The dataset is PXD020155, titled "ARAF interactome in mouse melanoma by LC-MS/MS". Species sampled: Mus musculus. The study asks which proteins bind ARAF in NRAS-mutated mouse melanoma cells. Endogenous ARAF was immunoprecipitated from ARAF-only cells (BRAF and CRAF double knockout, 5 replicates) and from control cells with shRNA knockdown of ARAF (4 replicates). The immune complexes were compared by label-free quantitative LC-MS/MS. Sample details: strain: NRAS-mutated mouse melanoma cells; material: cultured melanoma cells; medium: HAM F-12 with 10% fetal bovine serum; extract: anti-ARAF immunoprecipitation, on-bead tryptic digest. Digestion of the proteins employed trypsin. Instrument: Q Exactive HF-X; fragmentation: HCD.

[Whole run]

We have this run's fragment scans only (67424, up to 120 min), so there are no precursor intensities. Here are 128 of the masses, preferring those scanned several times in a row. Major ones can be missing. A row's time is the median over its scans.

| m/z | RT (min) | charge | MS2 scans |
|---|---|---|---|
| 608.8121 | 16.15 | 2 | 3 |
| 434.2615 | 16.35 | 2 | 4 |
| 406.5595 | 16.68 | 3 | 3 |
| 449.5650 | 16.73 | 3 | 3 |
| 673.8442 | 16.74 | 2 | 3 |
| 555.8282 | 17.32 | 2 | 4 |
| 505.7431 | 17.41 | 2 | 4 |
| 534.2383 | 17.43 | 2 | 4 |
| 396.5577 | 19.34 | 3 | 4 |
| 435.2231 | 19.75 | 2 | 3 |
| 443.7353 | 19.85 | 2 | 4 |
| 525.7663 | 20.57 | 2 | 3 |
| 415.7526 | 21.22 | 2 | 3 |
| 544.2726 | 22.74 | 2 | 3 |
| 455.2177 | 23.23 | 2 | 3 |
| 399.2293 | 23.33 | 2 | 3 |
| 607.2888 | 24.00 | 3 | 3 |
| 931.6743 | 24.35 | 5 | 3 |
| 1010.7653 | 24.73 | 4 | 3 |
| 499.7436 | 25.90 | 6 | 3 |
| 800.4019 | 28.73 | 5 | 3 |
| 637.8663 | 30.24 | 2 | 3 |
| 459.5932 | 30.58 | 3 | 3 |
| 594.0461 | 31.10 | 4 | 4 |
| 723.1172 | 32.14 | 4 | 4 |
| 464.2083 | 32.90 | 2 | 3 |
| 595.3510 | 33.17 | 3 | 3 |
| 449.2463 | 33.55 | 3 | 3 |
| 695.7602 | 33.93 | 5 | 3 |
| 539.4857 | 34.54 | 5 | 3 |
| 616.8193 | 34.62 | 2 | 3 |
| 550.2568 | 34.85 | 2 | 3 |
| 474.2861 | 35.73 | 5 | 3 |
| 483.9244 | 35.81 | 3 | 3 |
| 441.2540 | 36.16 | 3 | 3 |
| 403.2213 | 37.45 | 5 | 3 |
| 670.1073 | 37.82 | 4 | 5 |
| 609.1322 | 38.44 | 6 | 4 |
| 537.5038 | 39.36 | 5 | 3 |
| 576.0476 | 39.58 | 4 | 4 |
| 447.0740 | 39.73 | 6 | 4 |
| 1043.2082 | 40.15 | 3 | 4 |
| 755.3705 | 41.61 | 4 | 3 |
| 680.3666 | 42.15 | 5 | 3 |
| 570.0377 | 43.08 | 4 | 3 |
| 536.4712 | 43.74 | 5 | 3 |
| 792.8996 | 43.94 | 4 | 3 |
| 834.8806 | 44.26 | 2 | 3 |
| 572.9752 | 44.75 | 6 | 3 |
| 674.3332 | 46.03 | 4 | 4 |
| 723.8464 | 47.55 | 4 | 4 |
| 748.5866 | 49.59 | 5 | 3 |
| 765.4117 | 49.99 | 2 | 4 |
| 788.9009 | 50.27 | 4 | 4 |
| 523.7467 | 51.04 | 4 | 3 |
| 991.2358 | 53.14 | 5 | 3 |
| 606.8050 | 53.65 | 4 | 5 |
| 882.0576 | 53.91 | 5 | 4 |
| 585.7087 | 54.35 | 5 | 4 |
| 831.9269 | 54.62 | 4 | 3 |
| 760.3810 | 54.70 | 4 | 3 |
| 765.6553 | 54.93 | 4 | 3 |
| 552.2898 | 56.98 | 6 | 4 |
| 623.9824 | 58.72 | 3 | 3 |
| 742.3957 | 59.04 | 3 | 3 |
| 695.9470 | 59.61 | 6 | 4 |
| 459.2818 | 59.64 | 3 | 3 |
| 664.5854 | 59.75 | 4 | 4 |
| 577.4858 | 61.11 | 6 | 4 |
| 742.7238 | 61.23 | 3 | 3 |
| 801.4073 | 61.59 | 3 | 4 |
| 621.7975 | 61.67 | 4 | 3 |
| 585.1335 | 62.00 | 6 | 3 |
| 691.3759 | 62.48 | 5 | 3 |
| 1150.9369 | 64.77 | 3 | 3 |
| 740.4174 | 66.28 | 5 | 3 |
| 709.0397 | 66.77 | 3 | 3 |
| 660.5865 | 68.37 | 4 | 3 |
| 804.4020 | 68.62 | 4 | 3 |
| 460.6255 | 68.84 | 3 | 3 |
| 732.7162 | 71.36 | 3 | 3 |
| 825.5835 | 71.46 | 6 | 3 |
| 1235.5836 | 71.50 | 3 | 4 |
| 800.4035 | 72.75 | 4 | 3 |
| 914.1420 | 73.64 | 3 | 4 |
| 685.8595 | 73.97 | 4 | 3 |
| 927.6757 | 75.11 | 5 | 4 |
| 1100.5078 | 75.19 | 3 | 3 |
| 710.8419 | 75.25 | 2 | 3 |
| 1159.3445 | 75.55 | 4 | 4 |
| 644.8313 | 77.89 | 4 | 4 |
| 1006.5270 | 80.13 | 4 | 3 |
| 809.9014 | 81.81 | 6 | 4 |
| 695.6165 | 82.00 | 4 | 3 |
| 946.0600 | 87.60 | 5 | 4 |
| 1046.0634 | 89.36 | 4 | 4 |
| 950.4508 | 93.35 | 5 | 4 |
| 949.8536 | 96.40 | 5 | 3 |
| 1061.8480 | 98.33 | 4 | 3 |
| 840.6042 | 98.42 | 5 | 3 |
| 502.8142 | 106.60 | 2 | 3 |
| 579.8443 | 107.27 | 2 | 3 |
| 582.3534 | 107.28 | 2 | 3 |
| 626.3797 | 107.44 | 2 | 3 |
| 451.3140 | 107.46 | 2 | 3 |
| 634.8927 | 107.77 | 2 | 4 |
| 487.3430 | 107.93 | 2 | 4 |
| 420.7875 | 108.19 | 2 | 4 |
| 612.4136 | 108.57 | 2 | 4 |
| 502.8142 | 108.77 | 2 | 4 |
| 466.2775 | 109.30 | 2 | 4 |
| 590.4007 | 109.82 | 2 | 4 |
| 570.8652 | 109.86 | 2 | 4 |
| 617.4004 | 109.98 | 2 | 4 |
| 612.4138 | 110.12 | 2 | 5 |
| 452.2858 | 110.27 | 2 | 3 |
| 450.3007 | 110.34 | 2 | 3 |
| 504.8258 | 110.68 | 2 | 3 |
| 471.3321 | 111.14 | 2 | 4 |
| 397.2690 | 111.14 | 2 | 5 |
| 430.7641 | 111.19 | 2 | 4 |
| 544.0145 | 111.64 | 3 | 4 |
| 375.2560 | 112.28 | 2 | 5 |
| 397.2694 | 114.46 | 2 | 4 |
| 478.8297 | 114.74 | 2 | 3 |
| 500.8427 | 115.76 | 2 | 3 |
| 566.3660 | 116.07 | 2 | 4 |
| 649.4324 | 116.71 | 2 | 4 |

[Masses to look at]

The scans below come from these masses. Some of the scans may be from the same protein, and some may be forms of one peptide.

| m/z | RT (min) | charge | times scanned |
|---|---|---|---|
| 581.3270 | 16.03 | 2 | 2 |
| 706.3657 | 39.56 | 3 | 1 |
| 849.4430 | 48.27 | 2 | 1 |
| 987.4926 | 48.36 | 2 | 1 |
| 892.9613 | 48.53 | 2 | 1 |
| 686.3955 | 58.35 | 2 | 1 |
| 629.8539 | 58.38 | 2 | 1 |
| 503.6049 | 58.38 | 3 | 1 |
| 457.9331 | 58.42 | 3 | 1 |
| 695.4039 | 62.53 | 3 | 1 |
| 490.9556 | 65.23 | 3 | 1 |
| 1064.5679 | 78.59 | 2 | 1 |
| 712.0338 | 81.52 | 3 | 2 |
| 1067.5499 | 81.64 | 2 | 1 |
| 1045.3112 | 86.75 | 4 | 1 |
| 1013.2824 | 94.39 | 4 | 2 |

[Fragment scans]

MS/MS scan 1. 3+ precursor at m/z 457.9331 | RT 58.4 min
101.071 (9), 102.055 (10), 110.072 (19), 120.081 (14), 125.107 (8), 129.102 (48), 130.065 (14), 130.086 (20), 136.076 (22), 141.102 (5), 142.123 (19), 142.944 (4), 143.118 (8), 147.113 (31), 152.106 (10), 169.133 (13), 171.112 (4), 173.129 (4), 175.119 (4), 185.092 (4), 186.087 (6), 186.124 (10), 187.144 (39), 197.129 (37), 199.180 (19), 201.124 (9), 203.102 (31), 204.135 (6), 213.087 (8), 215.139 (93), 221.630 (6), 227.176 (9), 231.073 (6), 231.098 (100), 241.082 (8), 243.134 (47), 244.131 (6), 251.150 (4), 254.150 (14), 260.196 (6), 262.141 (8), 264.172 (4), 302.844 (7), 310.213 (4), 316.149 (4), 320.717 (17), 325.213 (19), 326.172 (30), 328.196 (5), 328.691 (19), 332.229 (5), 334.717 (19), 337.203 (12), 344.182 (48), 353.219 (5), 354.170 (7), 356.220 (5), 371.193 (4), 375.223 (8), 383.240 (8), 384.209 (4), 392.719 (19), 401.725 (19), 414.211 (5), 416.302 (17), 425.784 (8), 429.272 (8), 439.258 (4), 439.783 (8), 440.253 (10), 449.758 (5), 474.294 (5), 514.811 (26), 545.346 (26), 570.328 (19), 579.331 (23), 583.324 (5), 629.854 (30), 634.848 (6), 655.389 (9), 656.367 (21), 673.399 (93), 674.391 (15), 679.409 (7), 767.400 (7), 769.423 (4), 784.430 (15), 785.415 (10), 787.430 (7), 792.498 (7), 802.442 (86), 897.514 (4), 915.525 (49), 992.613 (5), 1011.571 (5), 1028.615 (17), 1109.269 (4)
Possible identities:
1) LTELLEQERLK - 99%
Marked peaks:
147.113 → y1
260.196 → y2
416.302 → y3
545.346 → y4
673.399 → y5
337.203 → y5^2
802.442 → y6
401.725 → y6^2
915.525 → y7
1028.615 → y8
514.811 → y8^2
579.331 → y9^2
629.854 → y10^2
215.139 → b2
344.182 → b3
129.102 → y1-18
130.086 → y1-17
655.389 → y5-18
656.367 → y5-17
328.196 → y5-18^2
328.691 → y5-17^2
784.430 → y6-18
785.415 → y6-17
392.719 → y6-18^2
897.514 → y7-18
449.758 → y7-17^2
570.328 → y9-18^2
197.129 → b2-18
326.172 → b3-18
439.258 → b4-18
187.144 → a2
199.180 → LL-28 internal
203.102 → TE-28 internal
213.087 → TE-18 internal
227.176 → LL internal
231.098 → TE internal
243.134 → EL internal
356.220 → ELL internal
371.193 → LEQ internal
414.211 → QER internal
101.071 → Q immonium
102.055 → E immonium

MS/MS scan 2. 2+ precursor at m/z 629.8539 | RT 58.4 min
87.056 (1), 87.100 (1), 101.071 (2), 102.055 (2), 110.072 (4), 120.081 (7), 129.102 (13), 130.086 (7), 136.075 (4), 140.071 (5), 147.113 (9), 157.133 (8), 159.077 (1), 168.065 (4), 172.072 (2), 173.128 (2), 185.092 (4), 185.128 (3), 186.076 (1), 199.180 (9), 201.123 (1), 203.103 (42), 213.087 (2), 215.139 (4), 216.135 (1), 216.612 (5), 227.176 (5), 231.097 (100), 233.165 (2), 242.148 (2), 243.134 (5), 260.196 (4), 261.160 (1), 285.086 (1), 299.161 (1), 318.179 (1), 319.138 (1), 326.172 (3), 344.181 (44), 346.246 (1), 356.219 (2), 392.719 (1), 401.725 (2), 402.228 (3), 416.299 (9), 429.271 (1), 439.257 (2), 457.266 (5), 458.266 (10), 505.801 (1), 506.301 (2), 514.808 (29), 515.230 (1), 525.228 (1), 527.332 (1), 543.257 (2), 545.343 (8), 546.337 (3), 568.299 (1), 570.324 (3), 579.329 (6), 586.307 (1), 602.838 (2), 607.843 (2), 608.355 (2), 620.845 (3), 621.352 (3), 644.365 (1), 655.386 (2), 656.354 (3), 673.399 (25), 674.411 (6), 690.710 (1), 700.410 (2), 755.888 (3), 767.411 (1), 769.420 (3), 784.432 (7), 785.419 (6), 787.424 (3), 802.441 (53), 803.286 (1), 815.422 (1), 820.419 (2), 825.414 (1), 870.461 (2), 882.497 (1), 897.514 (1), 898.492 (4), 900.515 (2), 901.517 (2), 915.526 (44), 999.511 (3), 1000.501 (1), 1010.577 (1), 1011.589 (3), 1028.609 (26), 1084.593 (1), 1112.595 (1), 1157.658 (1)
Against scan 1, this peptide measures about 113.08 Da lighter. Recurring here: scan 1's y4, y5, y6, y6^2, y7, y8, y8^2 and y9^2. Shifted by that mass: scan 1's b3 to 231.097 (b2 here).
Possible identities:
1) TELLEQERLK - 99%
Marked peaks:
147.113 → y1
260.196 → y2
416.299 → y3
545.343 → y4
673.399 → y5
802.441 → y6
401.725 → y6^2
915.526 → y7
458.266 → y7^2
1028.609 → y8
514.808 → y8^2
1157.658 → y9
579.329 → y9^2
231.097 → b2
344.181 → b3
457.266 → b4
586.307 → b5
999.511 → b8
1112.595 → b9
129.102 → y1-18
130.086 → y1-17
527.332 → y4-18
655.386 → y5-18
784.432 → y6-18
785.419 → y6-17
392.719 → y6-18^2
897.514 → y7-18
898.492 → y7-17
1011.589 → y8-17
505.801 → y8-18^2
570.324 → y9-18^2
213.087 → b2-18
326.172 → b3-18
439.257 → b4-18
568.299 → b5-18
203.103 → a2
429.271 → a4
1084.593 → a9
620.845 → p-18^2
199.180 → LL-28 internal
215.139 → EL-28 internal
227.176 → LL internal
243.134 → EL internal
356.219 → ELL internal
101.071 → Q immonium
102.055 → E immonium
621.352 → p-18^2 13C

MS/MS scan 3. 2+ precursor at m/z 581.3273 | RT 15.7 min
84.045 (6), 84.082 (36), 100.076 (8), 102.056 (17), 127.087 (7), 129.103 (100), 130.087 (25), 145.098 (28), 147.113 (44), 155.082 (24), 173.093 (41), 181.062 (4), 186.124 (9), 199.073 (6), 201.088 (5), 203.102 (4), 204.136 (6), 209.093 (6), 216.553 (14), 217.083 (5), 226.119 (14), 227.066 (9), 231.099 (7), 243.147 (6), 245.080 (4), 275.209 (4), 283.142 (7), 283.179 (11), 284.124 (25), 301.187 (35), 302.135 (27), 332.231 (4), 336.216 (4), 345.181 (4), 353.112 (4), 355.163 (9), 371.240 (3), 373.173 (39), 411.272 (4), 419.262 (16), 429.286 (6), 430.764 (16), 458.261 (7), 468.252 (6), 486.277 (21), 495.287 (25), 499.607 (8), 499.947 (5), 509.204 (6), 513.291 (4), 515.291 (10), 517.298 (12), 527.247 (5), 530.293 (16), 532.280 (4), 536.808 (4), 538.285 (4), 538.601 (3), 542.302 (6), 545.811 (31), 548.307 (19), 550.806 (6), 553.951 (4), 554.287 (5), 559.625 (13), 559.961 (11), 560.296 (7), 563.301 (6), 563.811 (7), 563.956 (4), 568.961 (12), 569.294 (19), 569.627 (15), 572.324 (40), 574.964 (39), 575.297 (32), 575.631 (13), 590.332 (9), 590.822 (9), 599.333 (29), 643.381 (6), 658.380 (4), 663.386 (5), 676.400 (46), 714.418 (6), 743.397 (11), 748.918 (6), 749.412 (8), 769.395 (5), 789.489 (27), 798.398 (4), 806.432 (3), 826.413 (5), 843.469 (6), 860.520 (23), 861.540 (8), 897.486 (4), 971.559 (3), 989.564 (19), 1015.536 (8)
Possible identities:
1) ATEAIKESGKK - 99%
Marked peaks:
147.113 → y1
275.209 → y2
332.231 → y3
419.262 → y4
548.307 → y5
676.400 → y6
789.489 → y7
860.520 → y8
430.764 → y8^2
989.564 → y9
495.287 → y9^2
545.811 → y10^2
173.093 → b2
302.135 → b3
373.173 → b4
743.397 → b7
1015.536 → b10
129.103 → y1-18
130.087 → y1-17
530.293 → y5-18
971.559 → y9-18
486.277 → y9-18^2
536.808 → y10-18^2
155.082 → b2-18
284.124 → b3-18
355.163 → b4-18
468.252 → b5-18
145.098 → a2
572.324 → p-18^2
186.124 → GK internal
199.073 → ES-18 internal
201.088 → EA internal
203.102 → TE-28 internal
217.083 → ES internal
231.099 → TE internal
458.261 → IKES internal
84.045 → E-18 immonium
84.082 → K-17 immonium
102.056 → E immonium

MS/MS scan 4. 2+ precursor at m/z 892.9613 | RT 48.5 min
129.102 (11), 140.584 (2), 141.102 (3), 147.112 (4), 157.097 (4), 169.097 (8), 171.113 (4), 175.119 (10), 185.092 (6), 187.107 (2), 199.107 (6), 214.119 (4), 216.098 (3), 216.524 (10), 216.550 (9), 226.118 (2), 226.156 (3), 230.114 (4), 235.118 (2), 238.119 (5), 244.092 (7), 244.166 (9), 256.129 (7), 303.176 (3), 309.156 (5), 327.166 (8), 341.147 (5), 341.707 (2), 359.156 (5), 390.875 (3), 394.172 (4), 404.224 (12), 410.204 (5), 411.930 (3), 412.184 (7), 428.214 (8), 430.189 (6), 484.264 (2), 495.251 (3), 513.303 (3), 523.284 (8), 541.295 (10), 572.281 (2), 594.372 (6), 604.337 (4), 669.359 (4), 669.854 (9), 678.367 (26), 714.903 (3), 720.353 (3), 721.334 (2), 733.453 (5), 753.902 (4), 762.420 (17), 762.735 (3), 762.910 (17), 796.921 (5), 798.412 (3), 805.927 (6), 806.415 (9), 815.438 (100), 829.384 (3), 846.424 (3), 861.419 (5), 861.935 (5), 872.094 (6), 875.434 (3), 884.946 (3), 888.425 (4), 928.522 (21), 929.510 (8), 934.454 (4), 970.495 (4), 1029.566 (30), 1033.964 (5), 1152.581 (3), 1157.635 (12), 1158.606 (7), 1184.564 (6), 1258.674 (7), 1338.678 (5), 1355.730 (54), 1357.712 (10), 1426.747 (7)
Possible identities:
1) SSSPAPTQTLPNSITQR - 99%
Marked peaks:
175.119 → y1
303.176 → y2
404.224 → y3
604.337 → y5
815.438 → y7
928.522 → y8
1029.566 → y9
1157.635 → y10
1258.674 → y11
1355.730 → y12
678.367 → y12^2
1426.747 → y13
762.420 → y14^2
805.927 → y15^2
359.156 → b4
430.189 → b5
970.495 → b10
798.412 → y7-17
669.359 → y12-18^2
669.854 → y12-17^2
753.902 → y14-17^2
796.921 → y15-18^2
244.092 → b3-18
341.147 → b4-18
412.184 → b5-18
141.102 → PA-28 internal
157.097 → SP-28 internal
169.097 → PA internal
171.113 → PT-28 internal
185.092 → SP internal
199.107 → PT internal
230.114 → TQ internal
238.119 → SPA-18 internal
256.129 → SPA internal
309.156 → PTQ-18 internal
327.166 → PTQ internal
428.214 → PTQT internal
541.295 → PTQTL internal

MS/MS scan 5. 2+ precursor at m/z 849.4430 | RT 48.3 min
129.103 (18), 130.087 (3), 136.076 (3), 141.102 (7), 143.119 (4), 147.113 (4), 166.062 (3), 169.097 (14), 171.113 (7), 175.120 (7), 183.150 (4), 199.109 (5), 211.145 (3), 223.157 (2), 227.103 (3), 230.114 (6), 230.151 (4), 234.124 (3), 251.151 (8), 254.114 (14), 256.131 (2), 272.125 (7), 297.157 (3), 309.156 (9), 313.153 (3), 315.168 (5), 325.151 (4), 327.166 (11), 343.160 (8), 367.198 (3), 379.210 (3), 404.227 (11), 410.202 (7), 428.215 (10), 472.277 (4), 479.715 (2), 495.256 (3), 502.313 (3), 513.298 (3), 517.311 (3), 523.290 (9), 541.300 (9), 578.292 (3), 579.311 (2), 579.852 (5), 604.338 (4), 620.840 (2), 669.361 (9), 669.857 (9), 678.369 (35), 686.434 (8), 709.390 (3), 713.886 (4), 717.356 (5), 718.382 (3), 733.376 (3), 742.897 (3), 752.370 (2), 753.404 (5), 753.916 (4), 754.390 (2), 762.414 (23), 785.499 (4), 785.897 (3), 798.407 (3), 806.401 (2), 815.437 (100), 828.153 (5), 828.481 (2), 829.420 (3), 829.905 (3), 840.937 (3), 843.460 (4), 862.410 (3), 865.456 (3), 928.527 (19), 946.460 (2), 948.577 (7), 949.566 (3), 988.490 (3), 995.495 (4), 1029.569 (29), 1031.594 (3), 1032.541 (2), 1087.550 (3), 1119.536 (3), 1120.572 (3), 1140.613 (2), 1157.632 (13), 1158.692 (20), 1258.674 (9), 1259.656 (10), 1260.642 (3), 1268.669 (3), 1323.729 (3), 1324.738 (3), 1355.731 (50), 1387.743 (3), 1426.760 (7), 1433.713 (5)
Compared with scan 4, the neutral mass is about 87.04 Da lighter. The peaks in common include scan 4's y8, y9, y10, y11, y12, y12^2, y13 and y14^2. Shifted by that mass: that scan's b4 to 272.125 (b3 here), b5 to 343.160 (b4 here).
Possible identities:
1) SSPAPTQTLPNSITQR - 99%
Marked peaks:
175.120 → y1
404.227 → y3
517.311 → y4
604.338 → y5
718.382 → y6
815.437 → y7
928.527 → y8
1029.569 → y9
1157.632 → y10
579.311 → y10^2
1258.674 → y11
1355.731 → y12
678.369 → y12^2
1426.760 → y13
713.886 → y13^2
762.414 → y14^2
272.125 → b3
343.160 → b4
798.407 → y7-17
1140.613 → y10-17
620.840 → y11-18^2
669.361 → y12-18^2
669.857 → y12-17^2
753.404 → y14-18^2
254.114 → b3-18
325.151 → b4-18
752.370 → b8-18
865.456 → b9-18
315.168 → a4
840.937 → p-17^2
141.102 → PA-28 internal
169.097 → PA internal
171.113 → PT-28 internal
183.150 → LP-28 internal
199.109 → PT internal
211.145 → LP internal
230.114 → TQ internal
256.131 → SPA internal
309.156 → PTQ-18 internal
327.166 → PTQ internal
367.198 → PAPT internal
428.215 → PTQT internal
495.256 → PAPTQ internal
541.300 → PTQTL internal

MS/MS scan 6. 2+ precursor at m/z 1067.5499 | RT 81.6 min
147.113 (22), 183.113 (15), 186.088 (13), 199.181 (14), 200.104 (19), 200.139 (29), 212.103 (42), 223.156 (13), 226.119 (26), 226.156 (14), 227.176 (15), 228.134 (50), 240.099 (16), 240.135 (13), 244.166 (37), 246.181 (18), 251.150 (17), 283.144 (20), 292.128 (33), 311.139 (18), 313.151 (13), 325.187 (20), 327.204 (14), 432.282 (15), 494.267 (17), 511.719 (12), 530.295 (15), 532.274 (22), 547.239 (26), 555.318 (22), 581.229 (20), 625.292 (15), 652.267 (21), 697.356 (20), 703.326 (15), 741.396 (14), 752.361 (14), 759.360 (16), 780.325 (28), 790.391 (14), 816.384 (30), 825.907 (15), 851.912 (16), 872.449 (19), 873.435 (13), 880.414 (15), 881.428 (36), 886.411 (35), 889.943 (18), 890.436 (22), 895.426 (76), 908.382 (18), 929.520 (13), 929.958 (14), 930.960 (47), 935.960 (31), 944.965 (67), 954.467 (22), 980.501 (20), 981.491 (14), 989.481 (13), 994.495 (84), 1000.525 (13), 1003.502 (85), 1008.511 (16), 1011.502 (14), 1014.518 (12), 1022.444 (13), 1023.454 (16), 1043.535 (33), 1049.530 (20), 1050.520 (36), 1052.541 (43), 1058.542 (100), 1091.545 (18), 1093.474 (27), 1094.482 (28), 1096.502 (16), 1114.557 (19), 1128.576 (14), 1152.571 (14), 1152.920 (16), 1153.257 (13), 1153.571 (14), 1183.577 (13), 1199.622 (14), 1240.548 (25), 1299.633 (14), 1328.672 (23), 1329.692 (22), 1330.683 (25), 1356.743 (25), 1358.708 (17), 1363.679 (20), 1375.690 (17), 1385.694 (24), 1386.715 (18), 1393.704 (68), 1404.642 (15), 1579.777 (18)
Possible identities:
1) LLEQAWPLSEAQVQASVVK with a potassium ion in place of a proton (+37.956 Da); the site is not settled - 90%
Marked peaks:
147.113 → y1
246.181 → y2
432.282 → y4
1183.577 → y11
1393.704 → y13
697.356 → y13^2
1579.777 → y14
790.391 → y14^2
825.907 → y15^2
889.943 → y16^2
954.467 → y17^2
227.176 → b2
555.318 → b5
741.396 → b6
1404.642 → b12
1375.690 → y13-18
881.428 → y16-17^2
199.181 → a2
1058.542 → p-18^2

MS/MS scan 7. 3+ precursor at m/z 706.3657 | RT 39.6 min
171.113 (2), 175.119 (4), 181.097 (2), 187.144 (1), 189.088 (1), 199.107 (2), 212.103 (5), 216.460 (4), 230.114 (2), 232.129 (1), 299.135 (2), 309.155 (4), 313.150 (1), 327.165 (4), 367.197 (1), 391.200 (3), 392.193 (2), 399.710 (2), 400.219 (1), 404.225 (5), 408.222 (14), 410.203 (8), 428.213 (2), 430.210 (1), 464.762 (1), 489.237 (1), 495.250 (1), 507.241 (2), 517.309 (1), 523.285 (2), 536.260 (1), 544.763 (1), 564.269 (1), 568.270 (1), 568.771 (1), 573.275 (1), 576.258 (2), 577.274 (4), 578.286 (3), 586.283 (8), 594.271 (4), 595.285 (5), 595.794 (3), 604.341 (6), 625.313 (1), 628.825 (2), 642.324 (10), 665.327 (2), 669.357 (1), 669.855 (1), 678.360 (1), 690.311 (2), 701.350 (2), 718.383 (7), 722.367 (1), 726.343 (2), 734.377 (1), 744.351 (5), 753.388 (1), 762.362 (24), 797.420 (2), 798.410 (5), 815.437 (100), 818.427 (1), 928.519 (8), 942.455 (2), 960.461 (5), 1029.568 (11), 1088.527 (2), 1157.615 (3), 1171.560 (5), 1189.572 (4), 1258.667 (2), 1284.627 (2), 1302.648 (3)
Possible identities: not identified

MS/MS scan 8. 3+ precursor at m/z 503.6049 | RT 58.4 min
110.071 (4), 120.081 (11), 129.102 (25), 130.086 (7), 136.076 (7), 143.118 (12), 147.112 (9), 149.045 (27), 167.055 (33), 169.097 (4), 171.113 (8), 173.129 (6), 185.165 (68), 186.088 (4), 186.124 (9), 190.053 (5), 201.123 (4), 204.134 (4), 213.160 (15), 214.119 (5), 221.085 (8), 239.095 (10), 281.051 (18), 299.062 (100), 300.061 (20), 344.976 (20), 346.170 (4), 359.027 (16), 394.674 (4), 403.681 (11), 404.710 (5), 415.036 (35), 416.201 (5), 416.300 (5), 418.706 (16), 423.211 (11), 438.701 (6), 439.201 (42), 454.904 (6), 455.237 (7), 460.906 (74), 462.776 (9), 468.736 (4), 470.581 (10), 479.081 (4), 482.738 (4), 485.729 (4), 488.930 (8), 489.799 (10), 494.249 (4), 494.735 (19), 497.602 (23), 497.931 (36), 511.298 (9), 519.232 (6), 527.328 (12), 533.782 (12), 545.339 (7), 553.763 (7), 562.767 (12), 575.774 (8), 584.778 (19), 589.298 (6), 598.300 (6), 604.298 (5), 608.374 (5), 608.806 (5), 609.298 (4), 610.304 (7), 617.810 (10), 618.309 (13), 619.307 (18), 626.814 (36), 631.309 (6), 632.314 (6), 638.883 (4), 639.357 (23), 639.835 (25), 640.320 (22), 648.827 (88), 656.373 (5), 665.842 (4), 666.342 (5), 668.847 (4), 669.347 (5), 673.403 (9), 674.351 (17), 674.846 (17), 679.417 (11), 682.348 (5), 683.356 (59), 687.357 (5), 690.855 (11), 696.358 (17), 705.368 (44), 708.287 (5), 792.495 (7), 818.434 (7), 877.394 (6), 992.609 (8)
Compared with scan 1, this peptide measures about 137.02 Da heavier. The peaks in common include scan 1's y1, y3, y4 and y5.
Possible identities:
1) VLTELLEQERLK with a calcium ion in place of two protons (+37.947 Da) (unlocalised) - 90%
Marked peaks:
147.112 → y1
416.300 → y3
545.339 → y4
673.403 → y5
533.782 → y8^2
598.300 → y9^2
648.827 → y10^2
705.368 → y11^2
470.581 → y11^3
213.160 → b2
129.102 → y1-18
130.086 → y1-17
527.328 → y4-18
656.373 → y5-17
589.298 → y9-18^2
640.320 → y10-17^2
696.358 → y11-18^2
185.165 → a2
497.602 → p-18^3
497.931 → p-17^3

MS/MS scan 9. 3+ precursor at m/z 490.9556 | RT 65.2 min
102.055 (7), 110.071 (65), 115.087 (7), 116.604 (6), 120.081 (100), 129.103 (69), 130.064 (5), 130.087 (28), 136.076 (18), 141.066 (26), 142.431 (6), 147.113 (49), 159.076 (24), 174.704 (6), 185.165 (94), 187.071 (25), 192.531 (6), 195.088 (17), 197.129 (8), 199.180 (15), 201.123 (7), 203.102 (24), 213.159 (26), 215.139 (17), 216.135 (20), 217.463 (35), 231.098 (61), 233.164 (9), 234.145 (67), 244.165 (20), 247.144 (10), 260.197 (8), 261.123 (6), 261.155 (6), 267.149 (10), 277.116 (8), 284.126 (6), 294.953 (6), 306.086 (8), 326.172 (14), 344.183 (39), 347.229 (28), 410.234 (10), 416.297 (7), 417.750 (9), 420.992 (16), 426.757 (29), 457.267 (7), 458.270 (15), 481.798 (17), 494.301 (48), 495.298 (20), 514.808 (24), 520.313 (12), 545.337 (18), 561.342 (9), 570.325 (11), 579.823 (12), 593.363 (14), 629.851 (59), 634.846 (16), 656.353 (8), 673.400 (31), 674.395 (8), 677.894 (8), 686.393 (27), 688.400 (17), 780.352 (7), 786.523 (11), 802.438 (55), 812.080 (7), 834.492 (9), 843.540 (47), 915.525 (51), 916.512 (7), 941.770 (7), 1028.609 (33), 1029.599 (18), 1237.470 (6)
Relative to scan 8, the neutral mass is about 37.95 Da lighter. Recurring here: scan 8's b2, y1, y3, y4 and y5. Shifted by that mass, divided by the ion's charge: scan 8's y8^2 to 514.808, y10^2 to 629.851, y11^2 to 686.393.
Possible identities:
1) VLTELLEQERLK - 99%
Marked peaks:
147.113 → y1
260.197 → y2
416.297 → y3
545.337 → y4
673.400 → y5
802.438 → y6
915.525 → y7
458.270 → y7^2
1028.609 → y8
514.808 → y8^2
629.851 → y10^2
686.393 → y11^2
213.159 → b2
129.103 → y1-18
130.087 → y1-17
570.325 → y9-18^2
185.165 → a2
326.172 → LTE-18 internal
344.183 → LTE internal
457.267 → LTEL internal
102.055 → E immonium

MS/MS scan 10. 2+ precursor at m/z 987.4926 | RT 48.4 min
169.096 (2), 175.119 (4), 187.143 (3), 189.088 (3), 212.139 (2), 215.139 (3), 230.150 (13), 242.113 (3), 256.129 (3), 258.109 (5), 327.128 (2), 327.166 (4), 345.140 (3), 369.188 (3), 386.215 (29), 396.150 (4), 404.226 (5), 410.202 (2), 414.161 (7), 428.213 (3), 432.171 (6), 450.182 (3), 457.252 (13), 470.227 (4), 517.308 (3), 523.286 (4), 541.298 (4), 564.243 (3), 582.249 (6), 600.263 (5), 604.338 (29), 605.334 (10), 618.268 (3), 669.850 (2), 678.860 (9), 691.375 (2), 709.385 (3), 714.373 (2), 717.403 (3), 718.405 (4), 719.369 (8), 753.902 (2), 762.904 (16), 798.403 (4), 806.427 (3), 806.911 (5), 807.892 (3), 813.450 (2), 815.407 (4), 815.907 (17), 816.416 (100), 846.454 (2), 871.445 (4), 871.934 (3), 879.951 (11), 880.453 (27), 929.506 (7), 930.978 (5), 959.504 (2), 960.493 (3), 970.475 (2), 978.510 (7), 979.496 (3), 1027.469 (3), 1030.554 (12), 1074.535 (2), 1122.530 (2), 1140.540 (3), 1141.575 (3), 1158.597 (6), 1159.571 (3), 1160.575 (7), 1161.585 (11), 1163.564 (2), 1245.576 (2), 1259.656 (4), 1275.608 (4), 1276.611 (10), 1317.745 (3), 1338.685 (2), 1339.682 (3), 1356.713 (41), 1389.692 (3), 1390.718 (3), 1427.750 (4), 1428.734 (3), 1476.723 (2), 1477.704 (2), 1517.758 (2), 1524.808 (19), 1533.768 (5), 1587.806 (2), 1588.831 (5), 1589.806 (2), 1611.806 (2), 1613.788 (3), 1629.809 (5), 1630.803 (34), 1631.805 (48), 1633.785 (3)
Against scan 4, the neutral mass is about 189.06 Da heavier. The peaks in common include that scan's y1, y3 and y5.
Possible identities:
1) STSSSPAPTQTLPN[Deamidated]SITQR - 99%
Marked peaks:
175.119 → y1
404.226 → y3
517.308 → y4
604.338 → y5
719.369 → y6
816.416 → y7
929.506 → y8
1030.554 → y9
1158.597 → y10
1259.656 → y11
1356.713 → y12
678.860 → y12^2
1427.750 → y13
714.373 → y13^2
1524.808 → y14
762.904 → y14^2
806.427 → y15^2
189.088 → b2
450.182 → b5
618.268 → b7
386.215 → y3-18
798.403 → y7-18
1141.575 → y10-17
1338.685 → y12-18
1339.682 → y12-17
669.850 → y12-18^2
753.902 → y14-18^2
258.109 → b3-18
345.140 → b4-18
432.171 → b5-18
600.263 → b7-18
1027.469 → b11-18
1140.540 → b12-18
169.096 → PA internal
187.143 → TL-28 internal
215.139 → TL internal
256.129 → SPA internal
327.166 → PTQ internal
428.213 → PTQT internal
541.298 → PTQTL internal

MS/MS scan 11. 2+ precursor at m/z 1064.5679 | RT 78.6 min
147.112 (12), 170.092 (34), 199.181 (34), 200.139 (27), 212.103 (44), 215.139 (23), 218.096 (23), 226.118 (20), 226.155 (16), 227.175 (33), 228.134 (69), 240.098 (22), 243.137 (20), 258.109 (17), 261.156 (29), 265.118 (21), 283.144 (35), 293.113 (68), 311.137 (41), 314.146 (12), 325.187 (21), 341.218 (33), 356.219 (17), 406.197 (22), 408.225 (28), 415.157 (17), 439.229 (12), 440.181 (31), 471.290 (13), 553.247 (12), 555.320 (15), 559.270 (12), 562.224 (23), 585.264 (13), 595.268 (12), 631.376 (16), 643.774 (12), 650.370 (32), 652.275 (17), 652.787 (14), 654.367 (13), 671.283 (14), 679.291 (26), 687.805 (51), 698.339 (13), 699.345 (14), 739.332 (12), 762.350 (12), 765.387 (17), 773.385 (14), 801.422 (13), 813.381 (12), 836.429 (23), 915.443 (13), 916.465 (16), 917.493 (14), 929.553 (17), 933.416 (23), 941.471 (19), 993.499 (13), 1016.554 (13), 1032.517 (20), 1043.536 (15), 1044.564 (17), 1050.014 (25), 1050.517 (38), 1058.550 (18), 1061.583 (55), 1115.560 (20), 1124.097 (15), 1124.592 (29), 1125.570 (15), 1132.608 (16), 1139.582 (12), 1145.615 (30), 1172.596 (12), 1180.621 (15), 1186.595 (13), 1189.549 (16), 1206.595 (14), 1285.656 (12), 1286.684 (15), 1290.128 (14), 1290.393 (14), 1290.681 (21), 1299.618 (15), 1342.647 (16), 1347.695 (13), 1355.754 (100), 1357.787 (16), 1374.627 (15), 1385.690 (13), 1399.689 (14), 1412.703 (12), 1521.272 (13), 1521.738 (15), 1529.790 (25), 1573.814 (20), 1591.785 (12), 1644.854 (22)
Compared with scan 6, this peptide measures about 5.96 Da lighter. Recurring here: that scan's b2, b5 and y1. Moved by the same mass: that scan's y14 to 1573.814.
Possible identities:
1) LLEQAW[Dioxidation]PLSEAQVQASVVK - 90%
Marked peaks:
147.112 → y1
631.376 → y6
929.553 → y9
1145.615 → y11
1355.754 → y13
1573.814 → y14
1644.854 → y15
227.175 → b2
356.219 → b3
555.320 → b5
773.385 → b6
199.181 → a2

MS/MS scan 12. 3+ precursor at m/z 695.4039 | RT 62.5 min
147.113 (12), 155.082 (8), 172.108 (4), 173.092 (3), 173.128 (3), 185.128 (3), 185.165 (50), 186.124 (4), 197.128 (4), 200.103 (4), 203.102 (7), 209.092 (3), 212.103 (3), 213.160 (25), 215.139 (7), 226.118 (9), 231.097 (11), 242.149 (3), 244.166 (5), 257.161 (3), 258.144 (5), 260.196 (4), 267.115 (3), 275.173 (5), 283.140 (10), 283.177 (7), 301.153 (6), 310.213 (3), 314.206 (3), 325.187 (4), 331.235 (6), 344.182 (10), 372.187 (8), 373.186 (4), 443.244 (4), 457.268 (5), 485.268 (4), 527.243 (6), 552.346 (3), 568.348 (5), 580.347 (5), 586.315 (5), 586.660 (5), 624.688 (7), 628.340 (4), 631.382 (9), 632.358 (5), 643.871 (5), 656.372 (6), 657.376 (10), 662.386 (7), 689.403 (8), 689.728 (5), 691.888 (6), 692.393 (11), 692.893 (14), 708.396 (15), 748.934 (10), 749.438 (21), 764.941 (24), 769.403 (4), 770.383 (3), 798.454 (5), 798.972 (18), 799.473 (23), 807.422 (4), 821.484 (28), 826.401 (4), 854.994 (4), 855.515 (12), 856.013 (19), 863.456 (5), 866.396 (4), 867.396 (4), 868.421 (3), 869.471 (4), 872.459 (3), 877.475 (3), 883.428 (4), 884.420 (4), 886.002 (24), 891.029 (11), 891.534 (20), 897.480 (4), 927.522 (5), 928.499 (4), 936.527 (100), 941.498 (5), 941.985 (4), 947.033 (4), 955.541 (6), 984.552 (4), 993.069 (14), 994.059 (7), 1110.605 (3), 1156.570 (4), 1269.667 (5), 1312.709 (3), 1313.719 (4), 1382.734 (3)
Relative to scan 9, this peptide measures about 613.34 Da heavier. Recurring here: that scan's b2, y1 and y2. Shifted by that mass, divided by the ion's charge: scan 9's y7^2 to 764.941 (y13^2 here), y8^2 to 821.484 (y14^2 here), y10^2 to 936.527 (y16^2 here), y11^2 to 993.069 (y17^2 here).
Possible identities:
1) VLTELLEQERLKATEAIK - 99%
Marked peaks:
147.113 → y1
260.196 → y2
331.235 → y3
632.358 → y6
643.871 → y11^2
708.396 → y12^2
764.941 → y13^2
821.484 → y14^2
886.002 → y15^2
936.527 → y16^2
624.688 → y16^3
993.069 → y17^2
213.160 → b2
314.206 → b3
443.244 → b4
798.454 → b7
877.475 → b15^2
855.515 → y8-18
927.522 → y16-18^2
984.552 → y17-17^2
185.165 → a2
689.403 → p-18^3
689.728 → p-17^3
155.082 → AT-18 internal
173.092 → AT internal
185.128 → AI internal
197.128 → LT-18 internal
203.102 → TE-28 internal
215.139 → LT internal
231.097 → TE internal
344.182 → LTE internal
457.268 → LTEL internal

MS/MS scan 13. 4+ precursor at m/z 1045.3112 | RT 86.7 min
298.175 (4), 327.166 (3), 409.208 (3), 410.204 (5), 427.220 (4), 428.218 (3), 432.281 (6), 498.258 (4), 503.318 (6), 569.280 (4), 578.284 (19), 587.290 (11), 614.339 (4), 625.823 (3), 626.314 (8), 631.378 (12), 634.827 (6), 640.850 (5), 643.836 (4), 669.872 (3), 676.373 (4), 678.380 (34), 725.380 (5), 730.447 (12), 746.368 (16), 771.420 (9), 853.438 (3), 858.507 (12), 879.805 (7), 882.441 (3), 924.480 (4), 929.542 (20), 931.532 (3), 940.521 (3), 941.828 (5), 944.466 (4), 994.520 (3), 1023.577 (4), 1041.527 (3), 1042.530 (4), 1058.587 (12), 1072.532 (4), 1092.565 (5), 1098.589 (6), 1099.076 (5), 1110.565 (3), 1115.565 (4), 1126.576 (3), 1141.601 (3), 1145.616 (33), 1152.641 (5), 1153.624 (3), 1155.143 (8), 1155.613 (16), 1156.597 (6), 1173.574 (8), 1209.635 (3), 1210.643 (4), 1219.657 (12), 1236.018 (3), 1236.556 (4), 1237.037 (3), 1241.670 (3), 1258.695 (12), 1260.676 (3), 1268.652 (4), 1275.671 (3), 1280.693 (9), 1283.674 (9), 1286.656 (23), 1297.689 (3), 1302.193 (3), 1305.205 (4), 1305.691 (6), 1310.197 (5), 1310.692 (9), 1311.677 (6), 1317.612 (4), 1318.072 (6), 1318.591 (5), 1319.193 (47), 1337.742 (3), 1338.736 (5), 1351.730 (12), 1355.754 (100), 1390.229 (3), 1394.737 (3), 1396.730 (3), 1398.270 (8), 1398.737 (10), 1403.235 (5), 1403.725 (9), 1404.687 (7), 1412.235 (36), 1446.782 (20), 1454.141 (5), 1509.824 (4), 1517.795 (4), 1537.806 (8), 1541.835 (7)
Against scan 11, the neutral mass is about 2050.09 Da heavier. Recurring here: that scan's y6, y9, y11 and y13.
Possible identities:
1) KSTSSSPAPTQTLPNSITQRLLEQAWPLSEAQVQASVVK - 99%
Marked peaks:
432.281 → y4
503.318 → y5
631.378 → y6
730.447 → y7
858.507 → y8
929.542 → y9
1058.587 → y10
1145.616 → y11
1258.695 → y12
1355.754 → y13
678.380 → y13^2
1541.835 → y14
771.420 → y14^2
1398.270 → y25^2
1446.782 → y26^2
578.284 → b6
746.368 → b8
944.466 → b10
1072.532 → b11
1173.574 → b12
587.290 → b12^2
1286.656 → b13
643.836 → b13^2
1098.589 → b21^2
1219.657 → b23^2
1283.674 → b24^2
1319.193 → b25^2
879.805 → b25^3
1412.235 → b26^2
941.828 → b26^3
1311.677 → b37^3
1241.670 → y12-17
1337.742 → y13-18
1338.736 → y13-17
669.872 → y13-17^2
1268.652 → b13-18
634.827 → b13-18^2
1210.643 → b23-18^2
1310.197 → b25-18^2
1310.692 → b25-17^2
1403.235 → b26-18^2
1403.725 → b26-17^2
298.175 → PLS internal
327.166 → PTQ internal
427.220 → PLSE internal
498.258 → PLSEA internal
626.314 → PLSEAQ internal

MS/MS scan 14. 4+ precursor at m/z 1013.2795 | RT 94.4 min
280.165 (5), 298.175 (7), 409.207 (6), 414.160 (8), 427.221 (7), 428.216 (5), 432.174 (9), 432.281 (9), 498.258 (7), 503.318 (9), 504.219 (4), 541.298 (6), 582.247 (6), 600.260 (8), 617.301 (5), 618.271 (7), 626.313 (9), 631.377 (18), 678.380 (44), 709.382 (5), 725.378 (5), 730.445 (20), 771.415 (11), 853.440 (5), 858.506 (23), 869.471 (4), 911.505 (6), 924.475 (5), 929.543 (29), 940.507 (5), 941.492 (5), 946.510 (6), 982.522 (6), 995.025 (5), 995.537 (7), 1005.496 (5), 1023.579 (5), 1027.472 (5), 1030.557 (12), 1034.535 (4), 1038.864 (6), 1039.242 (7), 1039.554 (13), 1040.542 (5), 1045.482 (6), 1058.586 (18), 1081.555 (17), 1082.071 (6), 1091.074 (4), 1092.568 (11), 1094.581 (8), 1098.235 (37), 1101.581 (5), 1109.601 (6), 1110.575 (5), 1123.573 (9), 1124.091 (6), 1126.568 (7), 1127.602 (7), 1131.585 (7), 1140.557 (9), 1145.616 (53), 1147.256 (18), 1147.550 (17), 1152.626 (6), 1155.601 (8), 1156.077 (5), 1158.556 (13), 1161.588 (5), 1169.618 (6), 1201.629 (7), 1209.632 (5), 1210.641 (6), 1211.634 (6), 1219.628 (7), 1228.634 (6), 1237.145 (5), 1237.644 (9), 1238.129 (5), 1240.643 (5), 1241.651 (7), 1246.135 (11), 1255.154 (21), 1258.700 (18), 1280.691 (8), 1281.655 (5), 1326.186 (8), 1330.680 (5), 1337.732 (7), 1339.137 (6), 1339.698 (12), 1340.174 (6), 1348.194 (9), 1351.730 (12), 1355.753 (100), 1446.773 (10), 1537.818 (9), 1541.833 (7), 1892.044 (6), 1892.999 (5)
Against scan 13, the neutral mass is about 128.13 Da lighter. The peaks in common include scan 13's y10, y11, y12, y13, y13^2, y14, y14^2 and y26^2. Moved by the same mass, divided by the ion's charge: scan 13's b21^2 to 1034.535 (b20^2 here), b23^2 to 1155.601 (b22^2 here), b24^2 to 1219.628 (b23^2 here), b25^2 to 1255.154 (b24^2 here), b26^2 to 1348.194 (b25^2 here).
Possible identities:
1) STSSSPAPTQTLPNSITQRLLEQAWPLSEAQVQASVVK - 90%
Marked peaks:
432.281 → y4
503.318 → y5
631.377 → y6
730.445 → y7
858.506 → y8
929.543 → y9
1058.586 → y10
1145.616 → y11
1258.700 → y12
1355.753 → y13
678.380 → y13^2
1541.833 → y14
771.415 → y14^2
1446.773 → y26^2
618.271 → b7
1045.482 → b11
1158.556 → b12
1034.535 → b20^2
1091.074 → b21^2
1155.601 → b22^2
1219.628 → b23^2
1255.154 → b24^2
1348.194 → b25^2
1127.602 → y11-18
1337.732 → y13-18
432.174 → b5-18
600.260 → b7-18
1027.472 → b11-18
1140.557 → b12-18
1082.071 → b21-18^2
1246.135 → b24-18^2
280.165 → PLS-18 internal
298.175 → PLS internal
427.221 → PLSE internal
428.216 → PTQT internal
498.258 → PLSEA internal
541.298 → PTQTL internal
626.313 → PLSEAQ internal

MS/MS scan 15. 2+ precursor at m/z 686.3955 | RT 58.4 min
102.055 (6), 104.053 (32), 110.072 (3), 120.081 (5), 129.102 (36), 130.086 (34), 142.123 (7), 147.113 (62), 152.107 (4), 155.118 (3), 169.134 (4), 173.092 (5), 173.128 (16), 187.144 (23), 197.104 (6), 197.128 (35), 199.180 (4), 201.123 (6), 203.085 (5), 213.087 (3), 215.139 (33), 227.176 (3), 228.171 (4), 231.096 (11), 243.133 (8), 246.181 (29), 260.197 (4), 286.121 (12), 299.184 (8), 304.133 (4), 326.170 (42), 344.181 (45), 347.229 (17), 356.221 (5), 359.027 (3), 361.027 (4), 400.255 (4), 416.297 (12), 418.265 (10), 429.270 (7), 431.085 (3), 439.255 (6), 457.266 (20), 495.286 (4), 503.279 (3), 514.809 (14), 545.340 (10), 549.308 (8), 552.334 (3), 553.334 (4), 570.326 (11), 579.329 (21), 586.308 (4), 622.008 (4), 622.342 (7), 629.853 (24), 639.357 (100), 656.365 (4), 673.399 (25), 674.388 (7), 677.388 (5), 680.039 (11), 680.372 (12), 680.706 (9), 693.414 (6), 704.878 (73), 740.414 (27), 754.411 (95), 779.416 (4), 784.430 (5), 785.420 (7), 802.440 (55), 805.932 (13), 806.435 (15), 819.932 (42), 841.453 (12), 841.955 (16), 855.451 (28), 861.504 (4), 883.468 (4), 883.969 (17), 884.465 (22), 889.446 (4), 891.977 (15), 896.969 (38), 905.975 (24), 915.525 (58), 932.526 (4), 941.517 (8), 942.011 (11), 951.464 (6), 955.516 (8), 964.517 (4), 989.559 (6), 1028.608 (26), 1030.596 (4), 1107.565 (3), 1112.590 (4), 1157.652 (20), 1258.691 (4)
Same neutral mass as scan 1, in a different charge state and at about the same time. Recurring here: that scan's y4, y5, y6, y7, y8, y8^2, y9^2 and y10^2.
Possible identities:
1) LTELLEQERLK - 99%
Marked peaks:
147.113 → y1
260.197 → y2
416.297 → y3
545.340 → y4
673.399 → y5
802.440 → y6
915.525 → y7
1028.608 → y8
514.809 → y8^2
1157.652 → y9
579.329 → y9^2
1258.691 → y10
629.853 → y10^2
215.139 → b2
344.181 → b3
457.266 → b4
1112.590 → b9
129.102 → y1-18
130.086 → y1-17
784.430 → y6-18
785.420 → y6-17
570.326 → y9-18^2
197.128 → b2-18
326.170 → b3-18
439.255 → b4-18
552.334 → b5-18
187.144 → a2
429.270 → a4
677.388 → p-18^2
356.221 → ELL internal
102.055 → E immonium

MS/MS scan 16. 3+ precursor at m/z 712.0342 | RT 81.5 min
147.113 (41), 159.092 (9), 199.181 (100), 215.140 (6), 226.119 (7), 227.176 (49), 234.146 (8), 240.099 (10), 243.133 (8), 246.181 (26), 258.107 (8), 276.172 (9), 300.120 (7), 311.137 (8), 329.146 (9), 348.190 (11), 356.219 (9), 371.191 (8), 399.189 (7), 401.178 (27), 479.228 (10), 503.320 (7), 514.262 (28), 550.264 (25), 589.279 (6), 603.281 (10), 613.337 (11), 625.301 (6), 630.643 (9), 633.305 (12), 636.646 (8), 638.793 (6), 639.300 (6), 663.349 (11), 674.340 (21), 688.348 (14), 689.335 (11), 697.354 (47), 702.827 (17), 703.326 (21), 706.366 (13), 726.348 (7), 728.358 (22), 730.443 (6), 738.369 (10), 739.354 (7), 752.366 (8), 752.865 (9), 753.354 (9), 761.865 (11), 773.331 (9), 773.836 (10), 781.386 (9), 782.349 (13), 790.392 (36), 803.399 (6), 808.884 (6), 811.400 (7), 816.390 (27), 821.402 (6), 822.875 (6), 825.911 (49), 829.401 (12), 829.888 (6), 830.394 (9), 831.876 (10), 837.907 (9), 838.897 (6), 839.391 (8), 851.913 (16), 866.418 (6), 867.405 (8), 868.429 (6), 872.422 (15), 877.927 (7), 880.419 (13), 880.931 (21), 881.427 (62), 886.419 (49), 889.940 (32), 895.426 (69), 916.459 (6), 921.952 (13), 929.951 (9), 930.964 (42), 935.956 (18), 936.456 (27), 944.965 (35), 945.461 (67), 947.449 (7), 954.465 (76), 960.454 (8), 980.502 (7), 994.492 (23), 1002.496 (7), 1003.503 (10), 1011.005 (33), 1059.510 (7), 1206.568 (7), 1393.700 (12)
Same neutral mass as scan 6, at another charge and at about the same time. A modification may sit on another residue here, which would move the fragments between the two sites. The peaks in common include scan 6's y1, y2, y13, y13^2, y14^2, y15^2, y16^2 and y17^2.
Possible identities:
1) LLEQAWPLSEAQVQASVVK with a calcium ion in place of two protons (+37.947 Da); the site is not settled - 90%
Marked peaks:
147.113 → y1
246.181 → y2
503.320 → y5
730.443 → y7
1393.700 → y13
697.354 → y13^2
790.392 → y14^2
825.911 → y15^2
889.940 → y16^2
954.465 → y17^2
636.646 → y17^3
1011.005 → y18^2
674.340 → y18^3
227.176 → b2
356.219 → b3
688.348 → y13-18^2
781.386 → y14-18^2
880.931 → y16-18^2
881.427 → y16-17^2
945.461 → y17-18^2
1002.496 → y18-17^2
199.181 → a2
215.140 → LE-28 internal
240.099 → EQ-18 internal
243.133 → LE internal
258.107 → EQ internal
311.137 → EQA-18 internal
329.146 → EQA internal
371.191 → LEQ internal
159.092 → W immonium

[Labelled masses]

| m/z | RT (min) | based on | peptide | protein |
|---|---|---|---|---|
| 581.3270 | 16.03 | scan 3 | ATEAIKESGKK | Tcof1 |
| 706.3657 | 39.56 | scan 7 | no label | - |
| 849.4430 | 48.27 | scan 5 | SSPAPTQTLPNSITQR | Tcof1 |
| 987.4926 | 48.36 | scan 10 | STSSSPAPTQTLPN[Deamidated]SITQR | Tcof1 |
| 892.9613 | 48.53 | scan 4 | SSSPAPTQTLPNSITQR | Tcof1 |
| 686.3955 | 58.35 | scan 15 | LTELLEQERLK | Tcof1 |
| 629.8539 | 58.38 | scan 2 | TELLEQERLK | Tcof1 |
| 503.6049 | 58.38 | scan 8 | VLTELLEQERLK with a calcium ion in place of two protons (+37.947 Da); the site is not settled | Tcof1 |
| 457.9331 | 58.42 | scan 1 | LTELLEQERLK | Tcof1 |
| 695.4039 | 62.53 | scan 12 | VLTELLEQERLKATEAIK | Tcof1 |
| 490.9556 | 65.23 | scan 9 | VLTELLEQERLK | Tcof1 |
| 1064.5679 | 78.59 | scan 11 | LLEQAW[Dioxidation]PLSEAQVQASVVK | Tcof1 |
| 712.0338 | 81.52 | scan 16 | LLEQAWPLSEAQVQASVVK with a calcium ion in place of two protons (+37.947 Da); the site is not settled | Tcof1 |
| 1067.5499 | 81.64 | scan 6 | LLEQAWPLSEAQVQASVVK, carrying a potassium ion in place of a proton (+37.956 Da) at an undetermined site | Tcof1 |
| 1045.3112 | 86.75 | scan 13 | KSTSSSPAPTQTLPNSITQRLLEQAWPLSEAQVQASVVK | Tcof1 |
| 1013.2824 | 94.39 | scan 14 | STSSSPAPTQTLPNSITQRLLEQAWPLSEAQVQASVVK | Tcof1 |

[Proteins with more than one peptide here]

- Scans 1, 2, 3, 4, 5, 6, 8, 9, 10, 11, 12, 13, 14, 15 and 16: 11 peptides of Treacle protein (Tcof1, O08784). These scans cover residues 1123-1184 of its 1320 residues.